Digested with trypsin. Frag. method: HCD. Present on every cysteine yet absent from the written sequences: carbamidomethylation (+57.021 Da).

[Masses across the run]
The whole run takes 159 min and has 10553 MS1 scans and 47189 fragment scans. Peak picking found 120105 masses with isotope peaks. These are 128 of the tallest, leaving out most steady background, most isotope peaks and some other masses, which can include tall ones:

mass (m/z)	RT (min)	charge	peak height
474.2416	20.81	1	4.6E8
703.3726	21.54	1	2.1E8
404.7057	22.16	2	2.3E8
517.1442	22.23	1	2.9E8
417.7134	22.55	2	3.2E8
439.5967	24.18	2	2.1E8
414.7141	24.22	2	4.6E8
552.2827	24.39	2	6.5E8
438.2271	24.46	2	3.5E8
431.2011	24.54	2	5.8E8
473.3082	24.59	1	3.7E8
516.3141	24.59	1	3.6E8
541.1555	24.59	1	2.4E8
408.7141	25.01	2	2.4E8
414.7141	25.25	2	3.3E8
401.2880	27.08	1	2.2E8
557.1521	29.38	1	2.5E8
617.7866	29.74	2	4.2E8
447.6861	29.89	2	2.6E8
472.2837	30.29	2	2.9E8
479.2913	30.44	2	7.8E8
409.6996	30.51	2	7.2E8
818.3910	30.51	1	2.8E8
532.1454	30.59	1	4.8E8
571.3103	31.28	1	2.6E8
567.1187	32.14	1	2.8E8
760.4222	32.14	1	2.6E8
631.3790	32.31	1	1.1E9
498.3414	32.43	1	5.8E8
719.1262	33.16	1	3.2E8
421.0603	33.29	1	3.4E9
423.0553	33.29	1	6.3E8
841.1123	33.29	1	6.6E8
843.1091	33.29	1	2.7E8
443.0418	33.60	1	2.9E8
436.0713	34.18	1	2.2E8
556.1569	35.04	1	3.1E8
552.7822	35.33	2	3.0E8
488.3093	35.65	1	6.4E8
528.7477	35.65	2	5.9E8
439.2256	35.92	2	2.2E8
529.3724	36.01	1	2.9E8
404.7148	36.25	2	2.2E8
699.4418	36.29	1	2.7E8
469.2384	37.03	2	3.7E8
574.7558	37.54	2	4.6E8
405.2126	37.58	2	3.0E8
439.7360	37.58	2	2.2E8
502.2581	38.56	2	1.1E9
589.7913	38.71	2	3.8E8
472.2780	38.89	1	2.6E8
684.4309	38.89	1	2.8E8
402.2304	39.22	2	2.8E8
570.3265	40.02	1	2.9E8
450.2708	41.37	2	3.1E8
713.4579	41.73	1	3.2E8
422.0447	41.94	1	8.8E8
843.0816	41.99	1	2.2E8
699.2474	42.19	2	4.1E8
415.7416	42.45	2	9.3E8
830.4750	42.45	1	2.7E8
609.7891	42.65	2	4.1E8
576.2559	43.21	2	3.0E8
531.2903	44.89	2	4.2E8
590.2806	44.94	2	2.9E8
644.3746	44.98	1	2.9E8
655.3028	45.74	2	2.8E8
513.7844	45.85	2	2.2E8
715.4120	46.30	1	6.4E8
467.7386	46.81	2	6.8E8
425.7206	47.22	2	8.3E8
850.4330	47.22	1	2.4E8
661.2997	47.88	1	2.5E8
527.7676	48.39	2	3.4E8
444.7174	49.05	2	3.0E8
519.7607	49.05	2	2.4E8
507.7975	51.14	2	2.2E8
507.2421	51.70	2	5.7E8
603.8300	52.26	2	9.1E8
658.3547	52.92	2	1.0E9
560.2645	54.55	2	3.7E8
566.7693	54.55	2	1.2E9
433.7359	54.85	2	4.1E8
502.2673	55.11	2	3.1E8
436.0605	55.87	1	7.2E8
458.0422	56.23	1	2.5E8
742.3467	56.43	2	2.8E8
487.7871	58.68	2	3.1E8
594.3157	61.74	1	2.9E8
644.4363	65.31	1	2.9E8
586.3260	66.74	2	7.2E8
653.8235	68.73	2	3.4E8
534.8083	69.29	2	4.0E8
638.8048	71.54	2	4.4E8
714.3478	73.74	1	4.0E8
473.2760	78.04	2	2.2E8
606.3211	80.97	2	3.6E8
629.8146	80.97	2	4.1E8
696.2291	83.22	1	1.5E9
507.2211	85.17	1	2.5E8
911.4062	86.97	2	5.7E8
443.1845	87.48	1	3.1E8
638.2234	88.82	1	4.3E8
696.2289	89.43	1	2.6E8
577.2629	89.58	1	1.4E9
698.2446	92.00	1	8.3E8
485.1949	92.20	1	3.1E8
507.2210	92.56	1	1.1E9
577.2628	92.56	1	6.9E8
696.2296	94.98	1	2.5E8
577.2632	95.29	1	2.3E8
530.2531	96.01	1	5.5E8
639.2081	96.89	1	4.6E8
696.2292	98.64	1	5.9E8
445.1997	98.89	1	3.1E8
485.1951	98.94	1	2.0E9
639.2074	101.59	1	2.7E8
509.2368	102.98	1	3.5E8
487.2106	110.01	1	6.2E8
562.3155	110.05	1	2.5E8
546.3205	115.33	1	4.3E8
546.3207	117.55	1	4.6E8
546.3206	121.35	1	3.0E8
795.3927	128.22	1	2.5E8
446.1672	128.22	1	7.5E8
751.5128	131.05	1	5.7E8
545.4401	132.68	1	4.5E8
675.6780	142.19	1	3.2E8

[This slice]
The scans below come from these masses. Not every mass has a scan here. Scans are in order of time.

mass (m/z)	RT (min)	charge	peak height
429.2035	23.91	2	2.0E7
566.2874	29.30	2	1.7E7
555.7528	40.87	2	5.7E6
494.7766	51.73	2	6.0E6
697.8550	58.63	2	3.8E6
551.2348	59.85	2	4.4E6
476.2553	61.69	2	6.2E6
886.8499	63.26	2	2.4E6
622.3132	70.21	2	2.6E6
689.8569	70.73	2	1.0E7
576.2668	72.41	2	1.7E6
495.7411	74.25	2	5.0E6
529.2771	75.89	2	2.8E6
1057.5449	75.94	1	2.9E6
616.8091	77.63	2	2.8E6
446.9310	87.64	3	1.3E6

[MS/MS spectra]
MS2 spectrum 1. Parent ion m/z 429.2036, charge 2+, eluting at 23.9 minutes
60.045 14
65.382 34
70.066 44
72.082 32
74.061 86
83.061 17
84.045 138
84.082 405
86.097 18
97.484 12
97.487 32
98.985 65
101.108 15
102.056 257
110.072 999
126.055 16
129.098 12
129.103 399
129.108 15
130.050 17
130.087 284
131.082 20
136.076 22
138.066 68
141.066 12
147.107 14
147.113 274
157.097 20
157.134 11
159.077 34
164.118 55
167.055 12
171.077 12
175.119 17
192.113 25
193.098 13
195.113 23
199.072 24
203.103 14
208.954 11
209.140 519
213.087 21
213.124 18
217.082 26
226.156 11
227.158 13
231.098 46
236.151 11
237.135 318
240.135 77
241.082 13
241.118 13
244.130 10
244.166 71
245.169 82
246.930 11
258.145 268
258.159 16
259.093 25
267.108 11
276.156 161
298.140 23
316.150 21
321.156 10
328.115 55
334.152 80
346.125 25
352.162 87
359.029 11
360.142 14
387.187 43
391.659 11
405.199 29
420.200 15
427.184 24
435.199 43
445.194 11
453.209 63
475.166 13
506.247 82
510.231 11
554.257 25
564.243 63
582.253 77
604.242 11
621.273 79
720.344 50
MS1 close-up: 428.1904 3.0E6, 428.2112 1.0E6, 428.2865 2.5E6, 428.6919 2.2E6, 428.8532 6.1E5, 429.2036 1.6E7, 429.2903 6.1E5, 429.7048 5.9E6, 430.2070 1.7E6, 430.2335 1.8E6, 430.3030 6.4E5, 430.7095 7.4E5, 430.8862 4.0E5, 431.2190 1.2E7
Explained peaks: y1 +K = 147.11 | y2 +E = 276.16 | y3 +E = 405.20 | y5 +TD = 621.27 | y6 +V = 720.34 | b2 +HV = 237.14 | b4 +TD = 453.21 | b5 +E = 582.25 | y1-18 = 129.10 | y1-17 = 130.09 | y2-18 = 258.15 | y3-18 = 387.19 | y5-17 = 604.24 | y6-17^2+ = 352.16 | b4-18 = 435.20 | b5-18 = 564.24 | a2 = 209.14 | a5 = 554.26 | prec-18^2+ = 420.20 | int. TD-18 = 199.07 | int. TD = 217.08 | int. EE-28 = 231.10 | int. EE-18 = 241.08 | int. EE = 259.09 | int. VTD-18 = 298.14 | int. VTD = 316.15 | int. TDE-18 = 328.12 | int. TDE = 346.13 | int. VTDE = 445.19 | int. TDEE = 475.17 | imm(V) = 72.08 | imm(T) = 74.06 | imm(E-18) = 84.05 | imm(K-17) = 84.08 | imm(K) = 101.11 | imm(E) = 102.06 | imm(H) = 110.07
Likeliest peptide: HVTDEEK 0.80

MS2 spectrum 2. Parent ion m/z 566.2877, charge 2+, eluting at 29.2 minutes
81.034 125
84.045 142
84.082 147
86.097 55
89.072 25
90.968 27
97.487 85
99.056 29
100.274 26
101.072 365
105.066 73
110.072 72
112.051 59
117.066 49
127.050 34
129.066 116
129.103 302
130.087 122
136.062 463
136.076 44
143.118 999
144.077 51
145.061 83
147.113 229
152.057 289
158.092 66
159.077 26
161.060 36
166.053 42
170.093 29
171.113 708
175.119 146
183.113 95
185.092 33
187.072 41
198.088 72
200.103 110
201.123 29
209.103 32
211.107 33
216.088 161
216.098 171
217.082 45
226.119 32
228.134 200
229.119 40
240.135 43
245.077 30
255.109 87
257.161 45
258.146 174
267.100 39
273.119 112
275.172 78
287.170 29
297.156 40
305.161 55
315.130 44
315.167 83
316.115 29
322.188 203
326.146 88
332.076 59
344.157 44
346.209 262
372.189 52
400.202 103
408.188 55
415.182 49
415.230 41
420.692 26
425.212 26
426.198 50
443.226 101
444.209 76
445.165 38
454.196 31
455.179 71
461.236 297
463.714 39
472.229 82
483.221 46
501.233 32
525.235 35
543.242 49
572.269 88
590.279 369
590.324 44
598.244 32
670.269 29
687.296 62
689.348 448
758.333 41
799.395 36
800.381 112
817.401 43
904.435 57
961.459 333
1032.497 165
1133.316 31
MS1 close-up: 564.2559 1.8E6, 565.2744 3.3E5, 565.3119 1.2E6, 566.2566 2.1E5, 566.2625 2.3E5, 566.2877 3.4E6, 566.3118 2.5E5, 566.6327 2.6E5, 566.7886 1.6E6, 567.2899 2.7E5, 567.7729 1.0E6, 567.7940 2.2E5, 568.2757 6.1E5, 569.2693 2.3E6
Explained peaks: y1 +K = 147.11 | y2 +Q = 275.17 | y3 +A = 346.21 | y4 +D = 461.24 | y5 +E = 590.28 | y6 +V = 689.35 | y7 +Q = 817.40 | y8 +S = 904.44 | y9 +G = 961.46 | y10 +A = 1032.50 | b2 +VA = 171.11 | b3 +G = 228.13 | b4 +S = 315.17 | b5 +Q = 443.23 | y1-18 = 129.10 | y1-17 = 130.09 | y2-18 = 257.16 | y2-17 = 258.15 | y4-17 = 444.21 | y5-18 = 572.27 | y7-18 = 799.40 | y7-17 = 800.38 | y7-18^2+ = 400.20 | y9-18^2+ = 472.23 | b4-18 = 297.16 | b5-18 = 425.21 | b5-17 = 426.20 | a2 = 143.12 | a4 = 287.17 | a5 = 415.23 | int. GS-28 = 117.07 | int. GS-18 = 127.05 | int. AG = 129.07 | int. GS = 145.06 | int. DA-28 = 159.08 | int. DA = 187.07 | int. SQ-18 = 198.09 | int. AQ = 200.10 | int. VE-28 = 201.12 | int. VE-18 = 211.11 | int. SQ = 216.10 | int. ED-28 = 217.08 | int. VE = 229.12 | int. ED = 245.08 | int. GSQ-18 = 255.11 | int. GSQ = 273.12 | int. DAQ = 315.13 | int. EDA = 316.12 | int. AGSQ = 344.16 | int. GSQV = 372.19 | int. VEDA = 415.18 | imm(E-18) = 84.05 | imm(K-17) = 84.08 | imm(Q) = 101.07
Likeliest peptide: VAGSQVEDAQK 0.99

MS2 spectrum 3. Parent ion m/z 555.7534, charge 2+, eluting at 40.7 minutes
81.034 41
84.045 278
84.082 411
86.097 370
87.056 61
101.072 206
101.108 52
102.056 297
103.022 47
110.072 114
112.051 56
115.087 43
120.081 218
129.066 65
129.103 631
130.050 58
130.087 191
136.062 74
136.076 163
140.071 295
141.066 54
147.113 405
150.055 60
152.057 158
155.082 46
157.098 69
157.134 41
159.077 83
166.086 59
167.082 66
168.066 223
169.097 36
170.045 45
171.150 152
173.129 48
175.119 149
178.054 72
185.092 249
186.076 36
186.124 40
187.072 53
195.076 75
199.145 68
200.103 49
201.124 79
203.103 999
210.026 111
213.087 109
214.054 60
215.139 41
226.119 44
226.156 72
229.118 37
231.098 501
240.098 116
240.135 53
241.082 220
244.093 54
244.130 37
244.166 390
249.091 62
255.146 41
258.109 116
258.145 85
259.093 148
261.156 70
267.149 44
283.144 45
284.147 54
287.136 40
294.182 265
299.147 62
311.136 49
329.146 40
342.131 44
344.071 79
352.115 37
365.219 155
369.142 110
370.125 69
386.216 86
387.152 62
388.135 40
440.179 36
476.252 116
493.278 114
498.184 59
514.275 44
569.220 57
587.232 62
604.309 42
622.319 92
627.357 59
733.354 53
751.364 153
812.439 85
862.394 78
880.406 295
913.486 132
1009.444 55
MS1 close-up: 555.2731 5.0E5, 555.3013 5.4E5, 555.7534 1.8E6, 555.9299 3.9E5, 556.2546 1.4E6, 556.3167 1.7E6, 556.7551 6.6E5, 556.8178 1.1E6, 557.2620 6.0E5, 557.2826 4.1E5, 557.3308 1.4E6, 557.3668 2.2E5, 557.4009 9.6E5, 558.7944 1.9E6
Explained peaks: y1 +K = 147.11 | y2 +F = 294.18 | y3 +A = 365.22 | y4 +Q = 493.28 | y5 +E = 622.32 | y6 +E = 751.36 | y7 +E = 880.41 | y8 +E = 1009.44 | b2 +TE = 231.10 | y1-18 = 129.10 | y1-17 = 130.09 | y4-17 = 476.25 | y5-18 = 604.31 | y6-18 = 733.35 | y7-18 = 862.39 | b2-18 = 213.09 | b3-18 = 342.13 | a2 = 203.10 | int. EQA-18 = 311.14 | int. EQA = 329.15 | int. EEQ-18 = 369.14 | int. EEE-18 = 370.13 | int. EEQ = 387.15 | int. EEE = 388.14 | imm(E-18) = 84.05 | imm(K-17) = 84.08 | imm(Q) = 101.07 | imm(K) = 101.11 | imm(E) = 102.06 | imm(F) = 120.08
Likeliest peptide: TEEEEQAFK 0.99

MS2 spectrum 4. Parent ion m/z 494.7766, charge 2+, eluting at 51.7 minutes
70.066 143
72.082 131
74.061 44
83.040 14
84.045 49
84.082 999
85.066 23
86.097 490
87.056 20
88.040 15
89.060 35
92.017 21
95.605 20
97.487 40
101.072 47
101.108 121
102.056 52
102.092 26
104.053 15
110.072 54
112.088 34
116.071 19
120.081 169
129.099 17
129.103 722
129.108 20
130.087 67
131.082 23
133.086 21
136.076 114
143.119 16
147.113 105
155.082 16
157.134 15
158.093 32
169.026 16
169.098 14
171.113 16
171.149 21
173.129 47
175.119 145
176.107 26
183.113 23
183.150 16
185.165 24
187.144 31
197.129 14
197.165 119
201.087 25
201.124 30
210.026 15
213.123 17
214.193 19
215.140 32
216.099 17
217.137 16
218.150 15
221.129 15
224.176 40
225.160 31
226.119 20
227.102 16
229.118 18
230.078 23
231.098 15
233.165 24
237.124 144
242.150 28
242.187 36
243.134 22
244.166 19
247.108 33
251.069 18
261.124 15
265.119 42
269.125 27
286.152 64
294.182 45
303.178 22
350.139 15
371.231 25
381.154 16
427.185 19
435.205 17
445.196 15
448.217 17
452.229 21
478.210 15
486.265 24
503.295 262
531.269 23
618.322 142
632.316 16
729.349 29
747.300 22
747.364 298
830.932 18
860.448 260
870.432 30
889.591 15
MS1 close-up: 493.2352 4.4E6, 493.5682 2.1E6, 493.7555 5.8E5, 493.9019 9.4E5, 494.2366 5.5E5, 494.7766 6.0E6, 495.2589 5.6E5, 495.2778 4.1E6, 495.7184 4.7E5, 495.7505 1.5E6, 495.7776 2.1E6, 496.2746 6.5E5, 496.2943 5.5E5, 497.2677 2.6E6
Explained peaks: y1 +R = 175.12 | y2 +Q = 303.18 | y4 +SI = 503.30 | y5 +D = 618.32 | y6 +E = 747.36 | y7 +L = 860.45 | b2 +KL = 242.19 | b3 +E = 371.23 | y1-17 = 158.09 | y2-17 = 286.15 | y6-18 = 729.35 | b2-18 = 224.18 | b2-17 = 225.16 | a1 = 101.11 | a2 = 214.19 | int. LEDS = 445.20 | imm(E-18) = 84.05 | imm(K-17) = 84.08 | imm(L/I) = 86.10 | imm(D) = 88.04 | imm(Q) = 101.07 | imm(E) = 102.06 | imm(R-17) = 112.09
Likeliest peptide: KLEDSIQR 0.99

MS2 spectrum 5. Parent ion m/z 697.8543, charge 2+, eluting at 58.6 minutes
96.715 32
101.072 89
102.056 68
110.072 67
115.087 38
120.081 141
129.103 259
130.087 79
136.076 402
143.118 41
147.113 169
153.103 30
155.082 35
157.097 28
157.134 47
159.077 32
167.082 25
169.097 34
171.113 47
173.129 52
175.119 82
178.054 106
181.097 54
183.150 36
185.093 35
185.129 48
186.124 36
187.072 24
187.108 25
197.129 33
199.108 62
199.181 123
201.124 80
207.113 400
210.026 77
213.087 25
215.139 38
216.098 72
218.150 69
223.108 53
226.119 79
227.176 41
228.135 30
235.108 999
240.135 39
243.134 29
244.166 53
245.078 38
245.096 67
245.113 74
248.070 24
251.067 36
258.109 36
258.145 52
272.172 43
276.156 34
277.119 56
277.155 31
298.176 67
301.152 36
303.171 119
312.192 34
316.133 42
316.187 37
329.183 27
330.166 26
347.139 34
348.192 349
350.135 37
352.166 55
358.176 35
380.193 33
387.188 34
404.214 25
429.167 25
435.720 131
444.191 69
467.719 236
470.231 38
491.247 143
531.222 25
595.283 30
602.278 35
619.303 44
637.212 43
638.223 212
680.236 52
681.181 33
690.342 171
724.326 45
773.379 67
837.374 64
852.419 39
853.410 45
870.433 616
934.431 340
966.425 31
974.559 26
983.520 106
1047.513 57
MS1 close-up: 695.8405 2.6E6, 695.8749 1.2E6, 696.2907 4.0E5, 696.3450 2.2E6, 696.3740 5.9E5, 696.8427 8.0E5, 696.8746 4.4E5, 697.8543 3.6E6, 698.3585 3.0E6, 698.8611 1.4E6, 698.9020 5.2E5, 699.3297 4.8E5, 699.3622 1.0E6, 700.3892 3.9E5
Explained peaks: y1 +K = 147.11 | y2 +E = 276.16 | y3 +Q = 404.21 | y4 +S = 491.25 | y5 +Q = 619.30 | y6 +A = 690.34 | y7 +M(+15.99) = 837.37 | y8 +P = 934.43 | y8^2+ = 467.72 | y9 +L = 1047.51 | b2 +YA = 235.11 | b3 +I = 348.19 | y1-18 = 129.10 | y1-17 = 130.09 | y2-18 = 258.15 | y3-17 = 387.19 | y5-17 = 602.28 | y7-64 = 773.38 | y8-64 = 870.43 | y8-64^2+ = 435.72 | y9-64 = 983.52 | a2 = 207.11 | int. AI-28 = 157.13 | int. AI = 185.13 | int. IL-28 = 199.18 | int. QS = 216.10 | int. IL = 227.18 | int. PM(+15.99) = 245.10 | int. QE = 258.11 | int. PM(+15.99)A = 316.13 | int. M(+15.99)AQ = 347.14 | int. PM(+15.99)AQ = 444.19 | int. PM(+15.99)AQS = 531.22 | imm(Q) = 101.07 | imm(E) = 102.06 | imm(Y) = 136.08
Likeliest peptide: YAILPM(+15.99)AQSQEK 0.99

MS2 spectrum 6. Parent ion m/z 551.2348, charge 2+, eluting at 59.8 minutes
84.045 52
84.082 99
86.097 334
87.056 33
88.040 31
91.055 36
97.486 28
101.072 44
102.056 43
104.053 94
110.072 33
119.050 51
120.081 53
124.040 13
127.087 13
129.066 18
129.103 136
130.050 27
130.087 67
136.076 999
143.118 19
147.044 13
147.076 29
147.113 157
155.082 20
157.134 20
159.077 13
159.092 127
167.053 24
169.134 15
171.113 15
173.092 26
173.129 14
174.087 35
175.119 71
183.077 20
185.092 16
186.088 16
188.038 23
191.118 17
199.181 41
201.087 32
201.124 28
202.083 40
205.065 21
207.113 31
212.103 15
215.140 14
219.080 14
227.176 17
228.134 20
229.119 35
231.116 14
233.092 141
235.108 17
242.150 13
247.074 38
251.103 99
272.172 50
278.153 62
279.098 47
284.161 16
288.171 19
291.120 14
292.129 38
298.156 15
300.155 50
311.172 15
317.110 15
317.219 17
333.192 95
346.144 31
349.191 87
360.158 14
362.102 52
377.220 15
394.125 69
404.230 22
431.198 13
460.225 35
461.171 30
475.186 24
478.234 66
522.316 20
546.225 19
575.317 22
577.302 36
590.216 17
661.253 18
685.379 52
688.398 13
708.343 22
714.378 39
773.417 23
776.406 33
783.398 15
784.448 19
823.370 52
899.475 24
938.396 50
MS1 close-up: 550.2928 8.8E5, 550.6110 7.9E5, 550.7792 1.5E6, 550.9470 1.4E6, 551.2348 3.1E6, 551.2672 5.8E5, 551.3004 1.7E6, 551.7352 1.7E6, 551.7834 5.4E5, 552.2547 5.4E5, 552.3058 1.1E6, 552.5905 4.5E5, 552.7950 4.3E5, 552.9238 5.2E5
Explained peaks: y1 +K = 147.11 | y2 +M = 278.15 | y3 +A = 349.19 | y4 +E = 478.23 | y5 +V = 577.30 | y6 +M = 708.34 | y7 +D = 823.37 | y8 +D = 938.40 | b2 +YD = 279.10 | b3 +D = 394.13 | y1-18 = 129.10 | y1-17 = 130.09 | y4-18 = 460.23 | a2 = 251.10 | int. VEA = 300.16 | int. DMV = 346.14 | int. MVE = 360.16 | int. DDM = 362.10 | int. MVEA = 431.20 | int. DDMV = 461.17 | int. DMVE = 475.19 | imm(E-18) = 84.05 | imm(K-17) = 84.08 | imm(D) = 88.04 | imm(E) = 102.06 | imm(M) = 104.05 | imm(Y) = 136.08
Likeliest peptide: YDDMVEAMK 0.99

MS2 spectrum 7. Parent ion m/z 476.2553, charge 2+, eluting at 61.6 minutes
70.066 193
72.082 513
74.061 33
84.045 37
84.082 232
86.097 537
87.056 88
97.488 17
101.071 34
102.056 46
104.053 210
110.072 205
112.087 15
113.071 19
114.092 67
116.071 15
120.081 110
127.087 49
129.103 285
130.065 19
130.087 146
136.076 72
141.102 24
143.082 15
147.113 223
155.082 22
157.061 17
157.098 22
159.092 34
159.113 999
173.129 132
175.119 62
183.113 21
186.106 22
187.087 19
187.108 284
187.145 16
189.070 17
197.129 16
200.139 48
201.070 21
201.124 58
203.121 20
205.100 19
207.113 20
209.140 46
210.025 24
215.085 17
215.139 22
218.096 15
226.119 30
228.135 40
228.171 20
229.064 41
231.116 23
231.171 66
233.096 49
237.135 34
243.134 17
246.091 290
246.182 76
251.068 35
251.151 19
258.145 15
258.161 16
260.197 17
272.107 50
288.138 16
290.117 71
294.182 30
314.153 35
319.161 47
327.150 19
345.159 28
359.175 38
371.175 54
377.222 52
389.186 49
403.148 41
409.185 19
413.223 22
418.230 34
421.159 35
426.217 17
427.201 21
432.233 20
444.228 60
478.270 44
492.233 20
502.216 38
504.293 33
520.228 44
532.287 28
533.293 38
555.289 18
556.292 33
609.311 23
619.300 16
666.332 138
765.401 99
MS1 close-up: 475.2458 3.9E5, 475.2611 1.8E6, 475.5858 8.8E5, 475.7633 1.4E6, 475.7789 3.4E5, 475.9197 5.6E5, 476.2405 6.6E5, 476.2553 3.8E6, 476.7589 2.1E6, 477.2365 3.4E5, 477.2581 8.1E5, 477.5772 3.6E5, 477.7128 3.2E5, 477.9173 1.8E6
Explained peaks: y1 +K = 147.11 | y2 +V = 246.18 | y3 +M = 377.22 | y4 +T = 478.27 | y5 +M = 609.31 | y6 +G = 666.33 | y7 +V = 765.40 | b2 +SV = 187.11 | y1-18 = 129.10 | y1-17 = 130.09 | y2-18 = 228.17 | a2 = 159.11 | int. GMT-18 = 272.11 | int. VGM = 288.14 | int. GMT = 290.12 | int. VGMT = 389.19 | int. GMTM = 421.16 | imm(V) = 72.08 | imm(T) = 74.06 | imm(K-17) = 84.08 | imm(M) = 104.05
Likeliest peptide: SVVGMTMVK 0.99

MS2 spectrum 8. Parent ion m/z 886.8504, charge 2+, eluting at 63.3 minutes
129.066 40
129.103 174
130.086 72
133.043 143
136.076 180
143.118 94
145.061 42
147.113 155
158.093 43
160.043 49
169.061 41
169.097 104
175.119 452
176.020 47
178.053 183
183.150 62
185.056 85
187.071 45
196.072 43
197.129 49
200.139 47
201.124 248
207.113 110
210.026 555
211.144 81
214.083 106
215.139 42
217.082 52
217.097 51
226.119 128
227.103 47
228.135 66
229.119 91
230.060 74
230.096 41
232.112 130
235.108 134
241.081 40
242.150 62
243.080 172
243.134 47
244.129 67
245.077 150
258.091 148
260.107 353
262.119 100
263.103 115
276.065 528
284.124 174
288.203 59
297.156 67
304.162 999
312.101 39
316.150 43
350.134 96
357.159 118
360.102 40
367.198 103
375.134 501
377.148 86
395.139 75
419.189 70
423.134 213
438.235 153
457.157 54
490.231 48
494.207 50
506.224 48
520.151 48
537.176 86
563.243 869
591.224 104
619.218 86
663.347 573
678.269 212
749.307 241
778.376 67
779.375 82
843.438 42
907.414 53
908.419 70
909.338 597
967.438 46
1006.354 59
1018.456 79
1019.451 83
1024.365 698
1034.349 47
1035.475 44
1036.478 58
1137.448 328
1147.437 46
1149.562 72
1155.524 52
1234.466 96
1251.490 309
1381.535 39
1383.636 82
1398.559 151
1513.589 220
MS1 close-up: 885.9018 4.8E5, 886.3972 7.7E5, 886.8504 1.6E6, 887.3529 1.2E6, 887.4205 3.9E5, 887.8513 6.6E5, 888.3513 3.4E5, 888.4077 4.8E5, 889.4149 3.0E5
Explained peaks: y1 +R = 175.12 | y2 +E = 304.16 | y3 +D = 419.19 | y4 +S = 506.22 | y5 +G = 563.24 | y6 +D = 678.27 | y7 +A = 749.31 | y8 +C = 909.34 | y9 +D = 1024.37 | y10 +L = 1137.45 | y11 +N = 1251.49 | y12 +F = 1398.56 | y13 +D = 1513.59 | b2 +VC = 260.11 | b3 +D = 375.13 | y1-17 = 158.09 | y9-18 = 1006.35 | y11-17 = 1234.47 | y12-17 = 1381.54 | b5-17 = 619.22 | a2 = 232.11 | int. GS = 145.06 | int. AD = 187.07 | int. NL-28 = 200.14 | int. LD-28 = 201.12 | int. DE-28 = 217.08 | int. NL = 228.14 | int. LD = 229.12 | int. DF-28 = 235.11 | int. DE = 245.08 | int. FN = 262.12 | int. DF = 263.10 | int. CD = 276.07 | int. DFN = 377.15 | int. CDF = 423.13 | int. DFNL = 490.23 | int. CDFN = 537.18 | imm(C(cam)) = 133.04
Likeliest peptide: VCDFNLDCADGSDER 0.99

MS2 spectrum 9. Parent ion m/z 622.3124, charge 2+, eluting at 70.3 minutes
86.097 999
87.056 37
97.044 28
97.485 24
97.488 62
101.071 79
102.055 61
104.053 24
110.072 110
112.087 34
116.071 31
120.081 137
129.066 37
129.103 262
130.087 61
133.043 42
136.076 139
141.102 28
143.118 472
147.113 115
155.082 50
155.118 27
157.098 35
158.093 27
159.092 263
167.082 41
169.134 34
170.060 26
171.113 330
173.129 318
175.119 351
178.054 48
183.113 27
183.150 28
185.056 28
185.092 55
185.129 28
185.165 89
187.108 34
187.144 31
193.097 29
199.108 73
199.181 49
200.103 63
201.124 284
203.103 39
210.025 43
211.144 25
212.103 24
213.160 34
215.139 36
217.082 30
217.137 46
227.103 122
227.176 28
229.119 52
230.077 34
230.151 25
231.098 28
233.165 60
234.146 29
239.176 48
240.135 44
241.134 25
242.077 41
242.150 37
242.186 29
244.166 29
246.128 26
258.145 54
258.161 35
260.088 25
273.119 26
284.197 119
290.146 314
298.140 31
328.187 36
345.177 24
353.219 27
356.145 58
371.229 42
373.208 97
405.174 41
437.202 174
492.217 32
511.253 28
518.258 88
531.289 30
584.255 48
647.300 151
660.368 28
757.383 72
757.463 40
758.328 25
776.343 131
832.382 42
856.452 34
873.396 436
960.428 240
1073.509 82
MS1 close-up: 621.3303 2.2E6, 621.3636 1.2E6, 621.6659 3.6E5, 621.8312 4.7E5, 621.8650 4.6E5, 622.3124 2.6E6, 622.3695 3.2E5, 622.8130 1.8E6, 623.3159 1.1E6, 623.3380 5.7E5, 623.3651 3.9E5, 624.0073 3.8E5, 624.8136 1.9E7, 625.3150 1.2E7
Explained peaks: y1 +R = 175.12 | y2 +D = 290.15 | y3 +D = 405.17 | y4 +L = 518.26 | y5 +E = 647.30 | y6 +E = 776.34 | y7 +P = 873.40 | y7^2+ = 437.20 | y8 +S = 960.43 | y9 +L = 1073.51 | b2 +GL = 171.11 | b3 +L = 284.20 | b4 +S = 371.23 | y1-17 = 158.09 | y2-17 = 273.12 | y6-18 = 758.33 | b4-18 = 353.22 | a2 = 143.12 | int. SP-28 = 157.10 | int. SP-18 = 167.08 | int. LS-28 = 173.13 | int. LS-18 = 183.11 | int. SP = 185.09 | int. PE-28 = 199.11 | int. LL-28 = 199.18 | int. LS = 201.12 | int. PE = 227.10 | int. LL = 227.18 | int. LD = 229.12 | int. PEE = 356.15 | int. PEELD = 584.26 | imm(L/I) = 86.10 | imm(E) = 102.06 | imm(R-17) = 112.09
Likeliest peptide: GLLSPEELDDR 0.99

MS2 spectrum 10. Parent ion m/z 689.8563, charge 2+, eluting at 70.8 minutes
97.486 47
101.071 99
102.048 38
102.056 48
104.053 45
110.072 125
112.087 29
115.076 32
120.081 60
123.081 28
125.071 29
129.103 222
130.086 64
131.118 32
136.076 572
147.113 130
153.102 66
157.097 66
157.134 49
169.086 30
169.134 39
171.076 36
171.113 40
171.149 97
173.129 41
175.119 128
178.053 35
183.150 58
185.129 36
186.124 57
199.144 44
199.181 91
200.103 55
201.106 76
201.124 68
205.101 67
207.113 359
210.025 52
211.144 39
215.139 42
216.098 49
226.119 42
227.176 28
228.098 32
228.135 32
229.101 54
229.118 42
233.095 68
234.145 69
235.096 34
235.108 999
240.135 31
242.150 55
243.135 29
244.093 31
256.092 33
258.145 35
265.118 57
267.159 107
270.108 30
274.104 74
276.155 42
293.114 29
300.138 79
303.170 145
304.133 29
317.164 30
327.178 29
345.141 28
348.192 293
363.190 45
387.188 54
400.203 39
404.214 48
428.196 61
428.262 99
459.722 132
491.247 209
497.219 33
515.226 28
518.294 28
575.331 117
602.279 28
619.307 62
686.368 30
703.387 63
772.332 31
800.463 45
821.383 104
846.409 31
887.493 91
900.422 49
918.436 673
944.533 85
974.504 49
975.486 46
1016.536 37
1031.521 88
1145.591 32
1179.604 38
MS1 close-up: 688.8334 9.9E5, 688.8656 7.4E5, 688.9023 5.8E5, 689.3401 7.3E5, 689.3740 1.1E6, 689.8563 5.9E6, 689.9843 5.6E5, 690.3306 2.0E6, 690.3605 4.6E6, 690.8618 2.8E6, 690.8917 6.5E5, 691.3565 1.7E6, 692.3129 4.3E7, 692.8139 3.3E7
Compared with scan 5, the neutral mass is about 16.00 Da lighter. Shared peaks include scan 5's b2, b3, y1, y2, y3, y4 and y5. Moved by the same mass, divided by the ion's charge: scan 5's y7 to 821.38, y8 to 918.44, y8^2+ to 459.72, y9 to 1031.52.
Explained peaks: y1 +K = 147.11 | y2 +E = 276.16 | y3 +Q = 404.21 | y4 +S = 491.25 | y5 +Q = 619.31 | y7 +MA = 821.38 | y8 +P = 918.44 | y8^2+ = 459.72 | y9 +L = 1031.52 | b2 +YA = 235.11 | b3 +I = 348.19 | y1-18 = 129.10 | y1-17 = 130.09 | y2-18 = 258.15 | y3-17 = 387.19 | y5-17 = 602.28 | y8-18 = 900.42 | a2 = 207.11 | int. AI-28 = 157.13 | int. LP-28 = 183.15 | int. AI = 185.13 | int. IL-28 = 199.18 | int. AQ = 200.10 | int. PM-28 = 201.11 | int. LP = 211.14 | int. QS = 216.10 | int. IL = 227.18 | int. PM = 229.10 | int. PMA = 300.14 | int. SQE = 345.14 | int. PMAQ = 428.20 | int. PMAQS = 515.23 | imm(Q) = 101.07 | imm(E) = 102.06 | imm(M) = 104.05 | imm(Y) = 136.08
Likeliest peptide: YAILPMAQSQEK 0.99

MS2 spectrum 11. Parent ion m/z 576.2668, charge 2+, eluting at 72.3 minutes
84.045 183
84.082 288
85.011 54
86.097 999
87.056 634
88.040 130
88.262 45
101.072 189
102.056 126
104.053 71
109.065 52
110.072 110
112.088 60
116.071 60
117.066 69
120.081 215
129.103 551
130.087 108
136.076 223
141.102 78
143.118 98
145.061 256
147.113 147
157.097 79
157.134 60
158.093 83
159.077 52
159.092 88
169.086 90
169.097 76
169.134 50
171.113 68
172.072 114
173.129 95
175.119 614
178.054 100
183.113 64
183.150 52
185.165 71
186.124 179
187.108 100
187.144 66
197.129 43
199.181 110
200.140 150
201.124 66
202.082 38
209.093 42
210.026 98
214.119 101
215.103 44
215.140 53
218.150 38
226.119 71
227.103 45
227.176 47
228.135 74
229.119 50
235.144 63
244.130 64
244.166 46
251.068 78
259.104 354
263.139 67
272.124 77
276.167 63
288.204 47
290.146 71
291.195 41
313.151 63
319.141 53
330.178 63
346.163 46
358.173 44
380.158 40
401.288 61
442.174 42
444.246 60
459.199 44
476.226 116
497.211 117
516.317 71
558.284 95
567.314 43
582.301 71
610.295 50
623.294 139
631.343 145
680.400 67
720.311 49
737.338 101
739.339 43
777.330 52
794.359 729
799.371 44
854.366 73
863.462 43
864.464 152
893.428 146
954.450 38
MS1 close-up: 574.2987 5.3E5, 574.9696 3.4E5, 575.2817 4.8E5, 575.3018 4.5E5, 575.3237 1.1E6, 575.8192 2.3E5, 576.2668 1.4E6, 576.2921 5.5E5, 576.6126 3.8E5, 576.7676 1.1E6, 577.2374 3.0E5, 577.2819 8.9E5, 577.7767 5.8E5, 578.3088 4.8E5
Explained peaks: y1 +R = 175.12 | y2 +D = 290.15 | y3 +W = 476.23 | y4 +F = 623.29 | y5 +N = 737.34 | y6 +G = 794.36 | y7 +V = 893.43 | b2 +SG = 145.06 | b3 +N = 259.10 | b4 +V = 358.17 | y1-17 = 158.09 | y3-17 = 459.20 | y5-17 = 720.31 | y6-17 = 777.33 | a2 = 117.07 | a4 = 330.18 | int. GNF = 319.14 | imm(N) = 87.06 | imm(D) = 88.04 | imm(R-17) = 112.09 | imm(F) = 120.08 | imm(W) = 159.09
Likeliest peptide: SGNVGNFWDR 0.99

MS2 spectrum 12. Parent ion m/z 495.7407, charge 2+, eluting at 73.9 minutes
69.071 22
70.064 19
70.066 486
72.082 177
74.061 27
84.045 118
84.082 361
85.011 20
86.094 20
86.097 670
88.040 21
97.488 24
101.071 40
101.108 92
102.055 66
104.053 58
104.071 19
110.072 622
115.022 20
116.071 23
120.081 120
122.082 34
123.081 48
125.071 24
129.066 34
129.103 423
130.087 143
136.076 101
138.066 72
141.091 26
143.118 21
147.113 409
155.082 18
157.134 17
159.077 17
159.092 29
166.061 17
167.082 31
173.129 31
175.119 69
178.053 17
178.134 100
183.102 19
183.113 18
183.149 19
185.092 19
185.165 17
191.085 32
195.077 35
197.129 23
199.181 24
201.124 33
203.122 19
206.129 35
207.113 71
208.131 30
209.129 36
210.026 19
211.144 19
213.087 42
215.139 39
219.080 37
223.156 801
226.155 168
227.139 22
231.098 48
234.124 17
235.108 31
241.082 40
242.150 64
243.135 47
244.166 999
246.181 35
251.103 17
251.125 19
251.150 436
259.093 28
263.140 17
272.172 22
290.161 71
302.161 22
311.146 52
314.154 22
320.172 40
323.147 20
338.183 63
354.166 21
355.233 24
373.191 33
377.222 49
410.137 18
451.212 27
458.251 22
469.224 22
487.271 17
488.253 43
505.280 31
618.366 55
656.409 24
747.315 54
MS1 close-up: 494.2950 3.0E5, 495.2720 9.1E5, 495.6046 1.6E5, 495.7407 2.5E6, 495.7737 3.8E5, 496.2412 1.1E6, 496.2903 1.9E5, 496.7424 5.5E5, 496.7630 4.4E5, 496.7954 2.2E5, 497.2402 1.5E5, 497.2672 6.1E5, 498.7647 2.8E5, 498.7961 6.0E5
Explained peaks: y1 +K = 147.11 | y2 +P = 244.17 | b2 +HI = 251.15 | b3 +S = 338.18 | b4 +M = 469.22 | b6 +YD = 747.32 | y1-18 = 129.10 | y1-17 = 130.09 | y2-18 = 226.16 | y2-17 = 227.14 | b3-18 = 320.17 | b4-18 = 451.21 | a2 = 223.16 | int. IS-28 = 173.13 | int. IS-18 = 183.11 | int. DP-28 = 185.09 | int. SM-28 = 191.09 | int. IS = 201.12 | int. DP = 213.09 | int. SM = 219.08 | int. MYD = 410.14 | imm(P) = 70.07 | imm(K-17) = 84.08 | imm(L/I) = 86.10 | imm(D) = 88.04 | imm(K) = 101.11 | imm(M) = 104.05 | imm(H) = 110.07 | imm(Y) = 136.08
Likeliest peptide: HISMYDPK 0.95

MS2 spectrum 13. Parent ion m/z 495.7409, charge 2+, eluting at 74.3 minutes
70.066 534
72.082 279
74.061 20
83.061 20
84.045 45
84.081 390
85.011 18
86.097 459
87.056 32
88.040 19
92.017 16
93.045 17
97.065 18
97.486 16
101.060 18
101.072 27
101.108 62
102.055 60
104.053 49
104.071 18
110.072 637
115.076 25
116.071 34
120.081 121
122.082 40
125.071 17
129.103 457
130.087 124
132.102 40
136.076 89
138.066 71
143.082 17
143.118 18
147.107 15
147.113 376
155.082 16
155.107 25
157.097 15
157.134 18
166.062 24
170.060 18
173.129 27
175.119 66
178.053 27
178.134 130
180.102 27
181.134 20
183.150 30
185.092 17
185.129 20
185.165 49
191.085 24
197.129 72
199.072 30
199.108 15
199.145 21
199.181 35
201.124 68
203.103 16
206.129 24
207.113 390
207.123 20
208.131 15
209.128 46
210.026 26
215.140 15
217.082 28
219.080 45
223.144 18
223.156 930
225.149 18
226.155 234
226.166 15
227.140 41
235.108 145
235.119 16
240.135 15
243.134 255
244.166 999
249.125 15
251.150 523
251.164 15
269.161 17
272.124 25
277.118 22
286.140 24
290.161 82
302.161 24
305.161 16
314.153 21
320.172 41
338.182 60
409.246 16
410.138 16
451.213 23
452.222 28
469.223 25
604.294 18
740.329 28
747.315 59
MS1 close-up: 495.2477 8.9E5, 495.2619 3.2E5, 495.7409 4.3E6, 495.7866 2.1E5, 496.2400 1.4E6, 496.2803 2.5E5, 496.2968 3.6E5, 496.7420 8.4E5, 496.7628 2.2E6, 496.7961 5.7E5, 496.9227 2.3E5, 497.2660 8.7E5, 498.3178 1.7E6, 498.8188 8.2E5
Same precursor as scan 12 and at about the same time. The peaks in common include that scan's b2, b3, b4, b6, y1 and y2.
Explained peaks: y1 +K = 147.11 | y2 +P = 244.17 | y6 = 740.33 | b2 +HI = 251.15 | b3 +S = 338.18 | b4 +M = 469.22 | b6 +YD = 747.32 | y1-18 = 129.10 | y1-17 = 130.09 | y2-18 = 226.16 | y2-17 = 227.14 | b3-18 = 320.17 | b4-18 = 451.21 | a2 = 223.16 | int. IS-28 = 173.13 | int. SM-28 = 191.09 | int. IS = 201.12 | int. SM = 219.08 | int. MYD = 410.14 | imm(P) = 70.07 | imm(K-17) = 84.08 | imm(L/I) = 86.10 | imm(D) = 88.04 | imm(K) = 101.11 | imm(M) = 104.05 | imm(H) = 110.07 | imm(Y) = 136.08
Likeliest peptide: HISMYDPK 0.90

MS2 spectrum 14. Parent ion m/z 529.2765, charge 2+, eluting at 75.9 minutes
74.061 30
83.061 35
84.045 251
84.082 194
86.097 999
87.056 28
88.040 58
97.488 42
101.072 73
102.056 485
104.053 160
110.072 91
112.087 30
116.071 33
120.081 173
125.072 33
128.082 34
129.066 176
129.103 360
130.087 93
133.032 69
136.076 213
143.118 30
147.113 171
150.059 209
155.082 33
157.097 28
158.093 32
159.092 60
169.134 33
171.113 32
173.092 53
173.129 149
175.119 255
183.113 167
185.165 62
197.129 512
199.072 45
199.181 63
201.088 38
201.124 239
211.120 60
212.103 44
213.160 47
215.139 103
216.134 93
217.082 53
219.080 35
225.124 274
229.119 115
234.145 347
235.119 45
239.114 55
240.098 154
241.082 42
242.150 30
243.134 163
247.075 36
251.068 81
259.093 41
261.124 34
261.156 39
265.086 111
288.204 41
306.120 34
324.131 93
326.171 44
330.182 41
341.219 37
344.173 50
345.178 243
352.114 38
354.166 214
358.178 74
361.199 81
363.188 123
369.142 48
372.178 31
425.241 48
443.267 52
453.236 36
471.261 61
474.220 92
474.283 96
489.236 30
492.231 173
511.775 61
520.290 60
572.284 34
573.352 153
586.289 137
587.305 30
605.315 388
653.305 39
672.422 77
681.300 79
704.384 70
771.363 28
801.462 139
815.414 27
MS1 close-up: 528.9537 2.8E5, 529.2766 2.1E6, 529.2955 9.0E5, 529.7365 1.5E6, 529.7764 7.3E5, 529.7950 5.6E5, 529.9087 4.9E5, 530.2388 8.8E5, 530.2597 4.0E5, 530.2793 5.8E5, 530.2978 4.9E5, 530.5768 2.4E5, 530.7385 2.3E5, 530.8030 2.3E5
Explained peaks: y1 +K = 147.11 | y2 +S = 234.15 | y3 +E = 363.19 | y4 +E = 492.23 | y5 +L = 605.32 | y6 +V = 704.38 | b2 +(-17.03)-QI = 225.12 | b3 +E = 354.17 | b4 +V = 453.24 | y1-18 = 129.10 | y1-17 = 130.09 | y2-18 = 216.13 | y3-18 = 345.18 | y4-18 = 474.22 | y5-18 = 587.31 | y7-18 = 815.41 | a1 = 84.05 | a2 = 197.13 | a3 = 326.17 | a4 = 425.24 | int. LEE = 372.18 | imm(K-17) = 84.08 | imm(L/I) = 86.10 | imm(Q) = 101.07 | imm(E) = 102.06
Likeliest peptide: (-17.03)-QIEVLEESK 0.99

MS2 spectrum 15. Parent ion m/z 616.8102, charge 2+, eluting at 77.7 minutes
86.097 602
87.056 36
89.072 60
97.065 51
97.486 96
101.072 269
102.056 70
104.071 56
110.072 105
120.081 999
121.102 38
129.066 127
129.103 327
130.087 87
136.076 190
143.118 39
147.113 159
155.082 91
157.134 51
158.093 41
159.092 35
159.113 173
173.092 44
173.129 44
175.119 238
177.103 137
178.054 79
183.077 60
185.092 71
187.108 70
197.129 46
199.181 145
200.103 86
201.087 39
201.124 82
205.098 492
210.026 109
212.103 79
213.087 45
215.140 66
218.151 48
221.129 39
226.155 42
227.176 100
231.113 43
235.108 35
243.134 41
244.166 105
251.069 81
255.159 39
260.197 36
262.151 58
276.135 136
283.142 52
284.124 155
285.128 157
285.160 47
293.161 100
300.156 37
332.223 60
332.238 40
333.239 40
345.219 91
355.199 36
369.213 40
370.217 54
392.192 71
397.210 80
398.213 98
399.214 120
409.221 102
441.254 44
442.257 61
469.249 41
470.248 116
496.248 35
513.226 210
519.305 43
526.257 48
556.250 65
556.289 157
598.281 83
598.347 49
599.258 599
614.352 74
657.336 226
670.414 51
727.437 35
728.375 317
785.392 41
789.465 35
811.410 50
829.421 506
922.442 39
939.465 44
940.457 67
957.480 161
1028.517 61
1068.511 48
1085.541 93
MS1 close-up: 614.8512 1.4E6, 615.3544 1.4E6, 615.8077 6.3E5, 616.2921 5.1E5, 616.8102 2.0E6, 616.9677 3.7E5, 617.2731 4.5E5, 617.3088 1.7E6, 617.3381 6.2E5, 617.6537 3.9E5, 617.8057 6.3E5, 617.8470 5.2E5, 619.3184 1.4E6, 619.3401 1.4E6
Explained peaks: y1 +R = 175.12 | y2 +S = 262.15 | y3 +F = 409.22 | y4 +F = 556.29 | y5 +T = 657.34 | y6 +A = 728.38 | y7 +T = 829.42 | y8 +Q = 957.48 | y9 +A = 1028.52 | y10 +G = 1085.54 | b2 +FG = 205.10 | b3 +A = 276.14 | y1-17 = 158.09 | y3-17 = 392.19 | y7-18 = 811.41 | y8-18 = 939.47 | y8-17 = 940.46 | y10-17 = 1068.51 | a2 = 177.10 | imm(Q) = 101.07 | imm(F) = 120.08
Likeliest peptide: FGAQTATFFSR 0.99

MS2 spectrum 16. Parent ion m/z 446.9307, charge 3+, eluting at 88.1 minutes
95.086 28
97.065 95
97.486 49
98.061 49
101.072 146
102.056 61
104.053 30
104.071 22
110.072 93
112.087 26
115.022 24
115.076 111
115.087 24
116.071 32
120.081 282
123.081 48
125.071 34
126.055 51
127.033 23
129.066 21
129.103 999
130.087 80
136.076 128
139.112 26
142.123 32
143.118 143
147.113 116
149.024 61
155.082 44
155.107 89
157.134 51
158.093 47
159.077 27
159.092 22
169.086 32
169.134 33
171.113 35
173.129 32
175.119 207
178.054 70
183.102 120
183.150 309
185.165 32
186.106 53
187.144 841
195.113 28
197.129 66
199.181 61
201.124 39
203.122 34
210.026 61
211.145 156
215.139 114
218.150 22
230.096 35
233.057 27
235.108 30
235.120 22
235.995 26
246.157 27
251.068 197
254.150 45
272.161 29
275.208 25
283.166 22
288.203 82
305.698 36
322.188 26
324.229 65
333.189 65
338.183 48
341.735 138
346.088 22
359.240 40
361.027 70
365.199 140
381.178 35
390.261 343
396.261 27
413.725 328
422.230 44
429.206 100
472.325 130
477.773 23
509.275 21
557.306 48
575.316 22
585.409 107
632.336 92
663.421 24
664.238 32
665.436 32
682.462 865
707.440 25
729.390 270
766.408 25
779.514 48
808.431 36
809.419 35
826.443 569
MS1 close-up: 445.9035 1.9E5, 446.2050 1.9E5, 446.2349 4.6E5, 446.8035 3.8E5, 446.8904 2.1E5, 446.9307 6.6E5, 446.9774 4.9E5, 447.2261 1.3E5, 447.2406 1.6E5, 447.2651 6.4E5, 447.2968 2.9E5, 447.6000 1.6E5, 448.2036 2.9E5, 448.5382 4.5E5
Explained peaks: nothing assigned
Likeliest peptide: none found

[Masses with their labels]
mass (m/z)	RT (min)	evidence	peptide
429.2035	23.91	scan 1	HVTDEEK (uncertain)
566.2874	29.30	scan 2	VAGSQVEDAQK
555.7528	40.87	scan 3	TEEEEQAFK
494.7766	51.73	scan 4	KLEDSIQR
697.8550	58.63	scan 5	YAILPM(+15.99)AQSQEK
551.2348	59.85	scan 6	YDDMVEAMK
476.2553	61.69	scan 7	SVVGMTMVK
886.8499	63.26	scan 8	VCDFNLDCADGSDER
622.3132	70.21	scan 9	GLLSPEELDDR
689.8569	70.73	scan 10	YAILPMAQSQEK
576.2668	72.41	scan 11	SGNVGNFWDR
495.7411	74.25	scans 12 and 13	HISMYDPK
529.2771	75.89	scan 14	(-17.03)-QIEVLEESK
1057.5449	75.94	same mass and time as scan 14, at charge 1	(-17.03)-QIEVLEESK
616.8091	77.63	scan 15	FGAQTATFFSR
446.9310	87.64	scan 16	unknown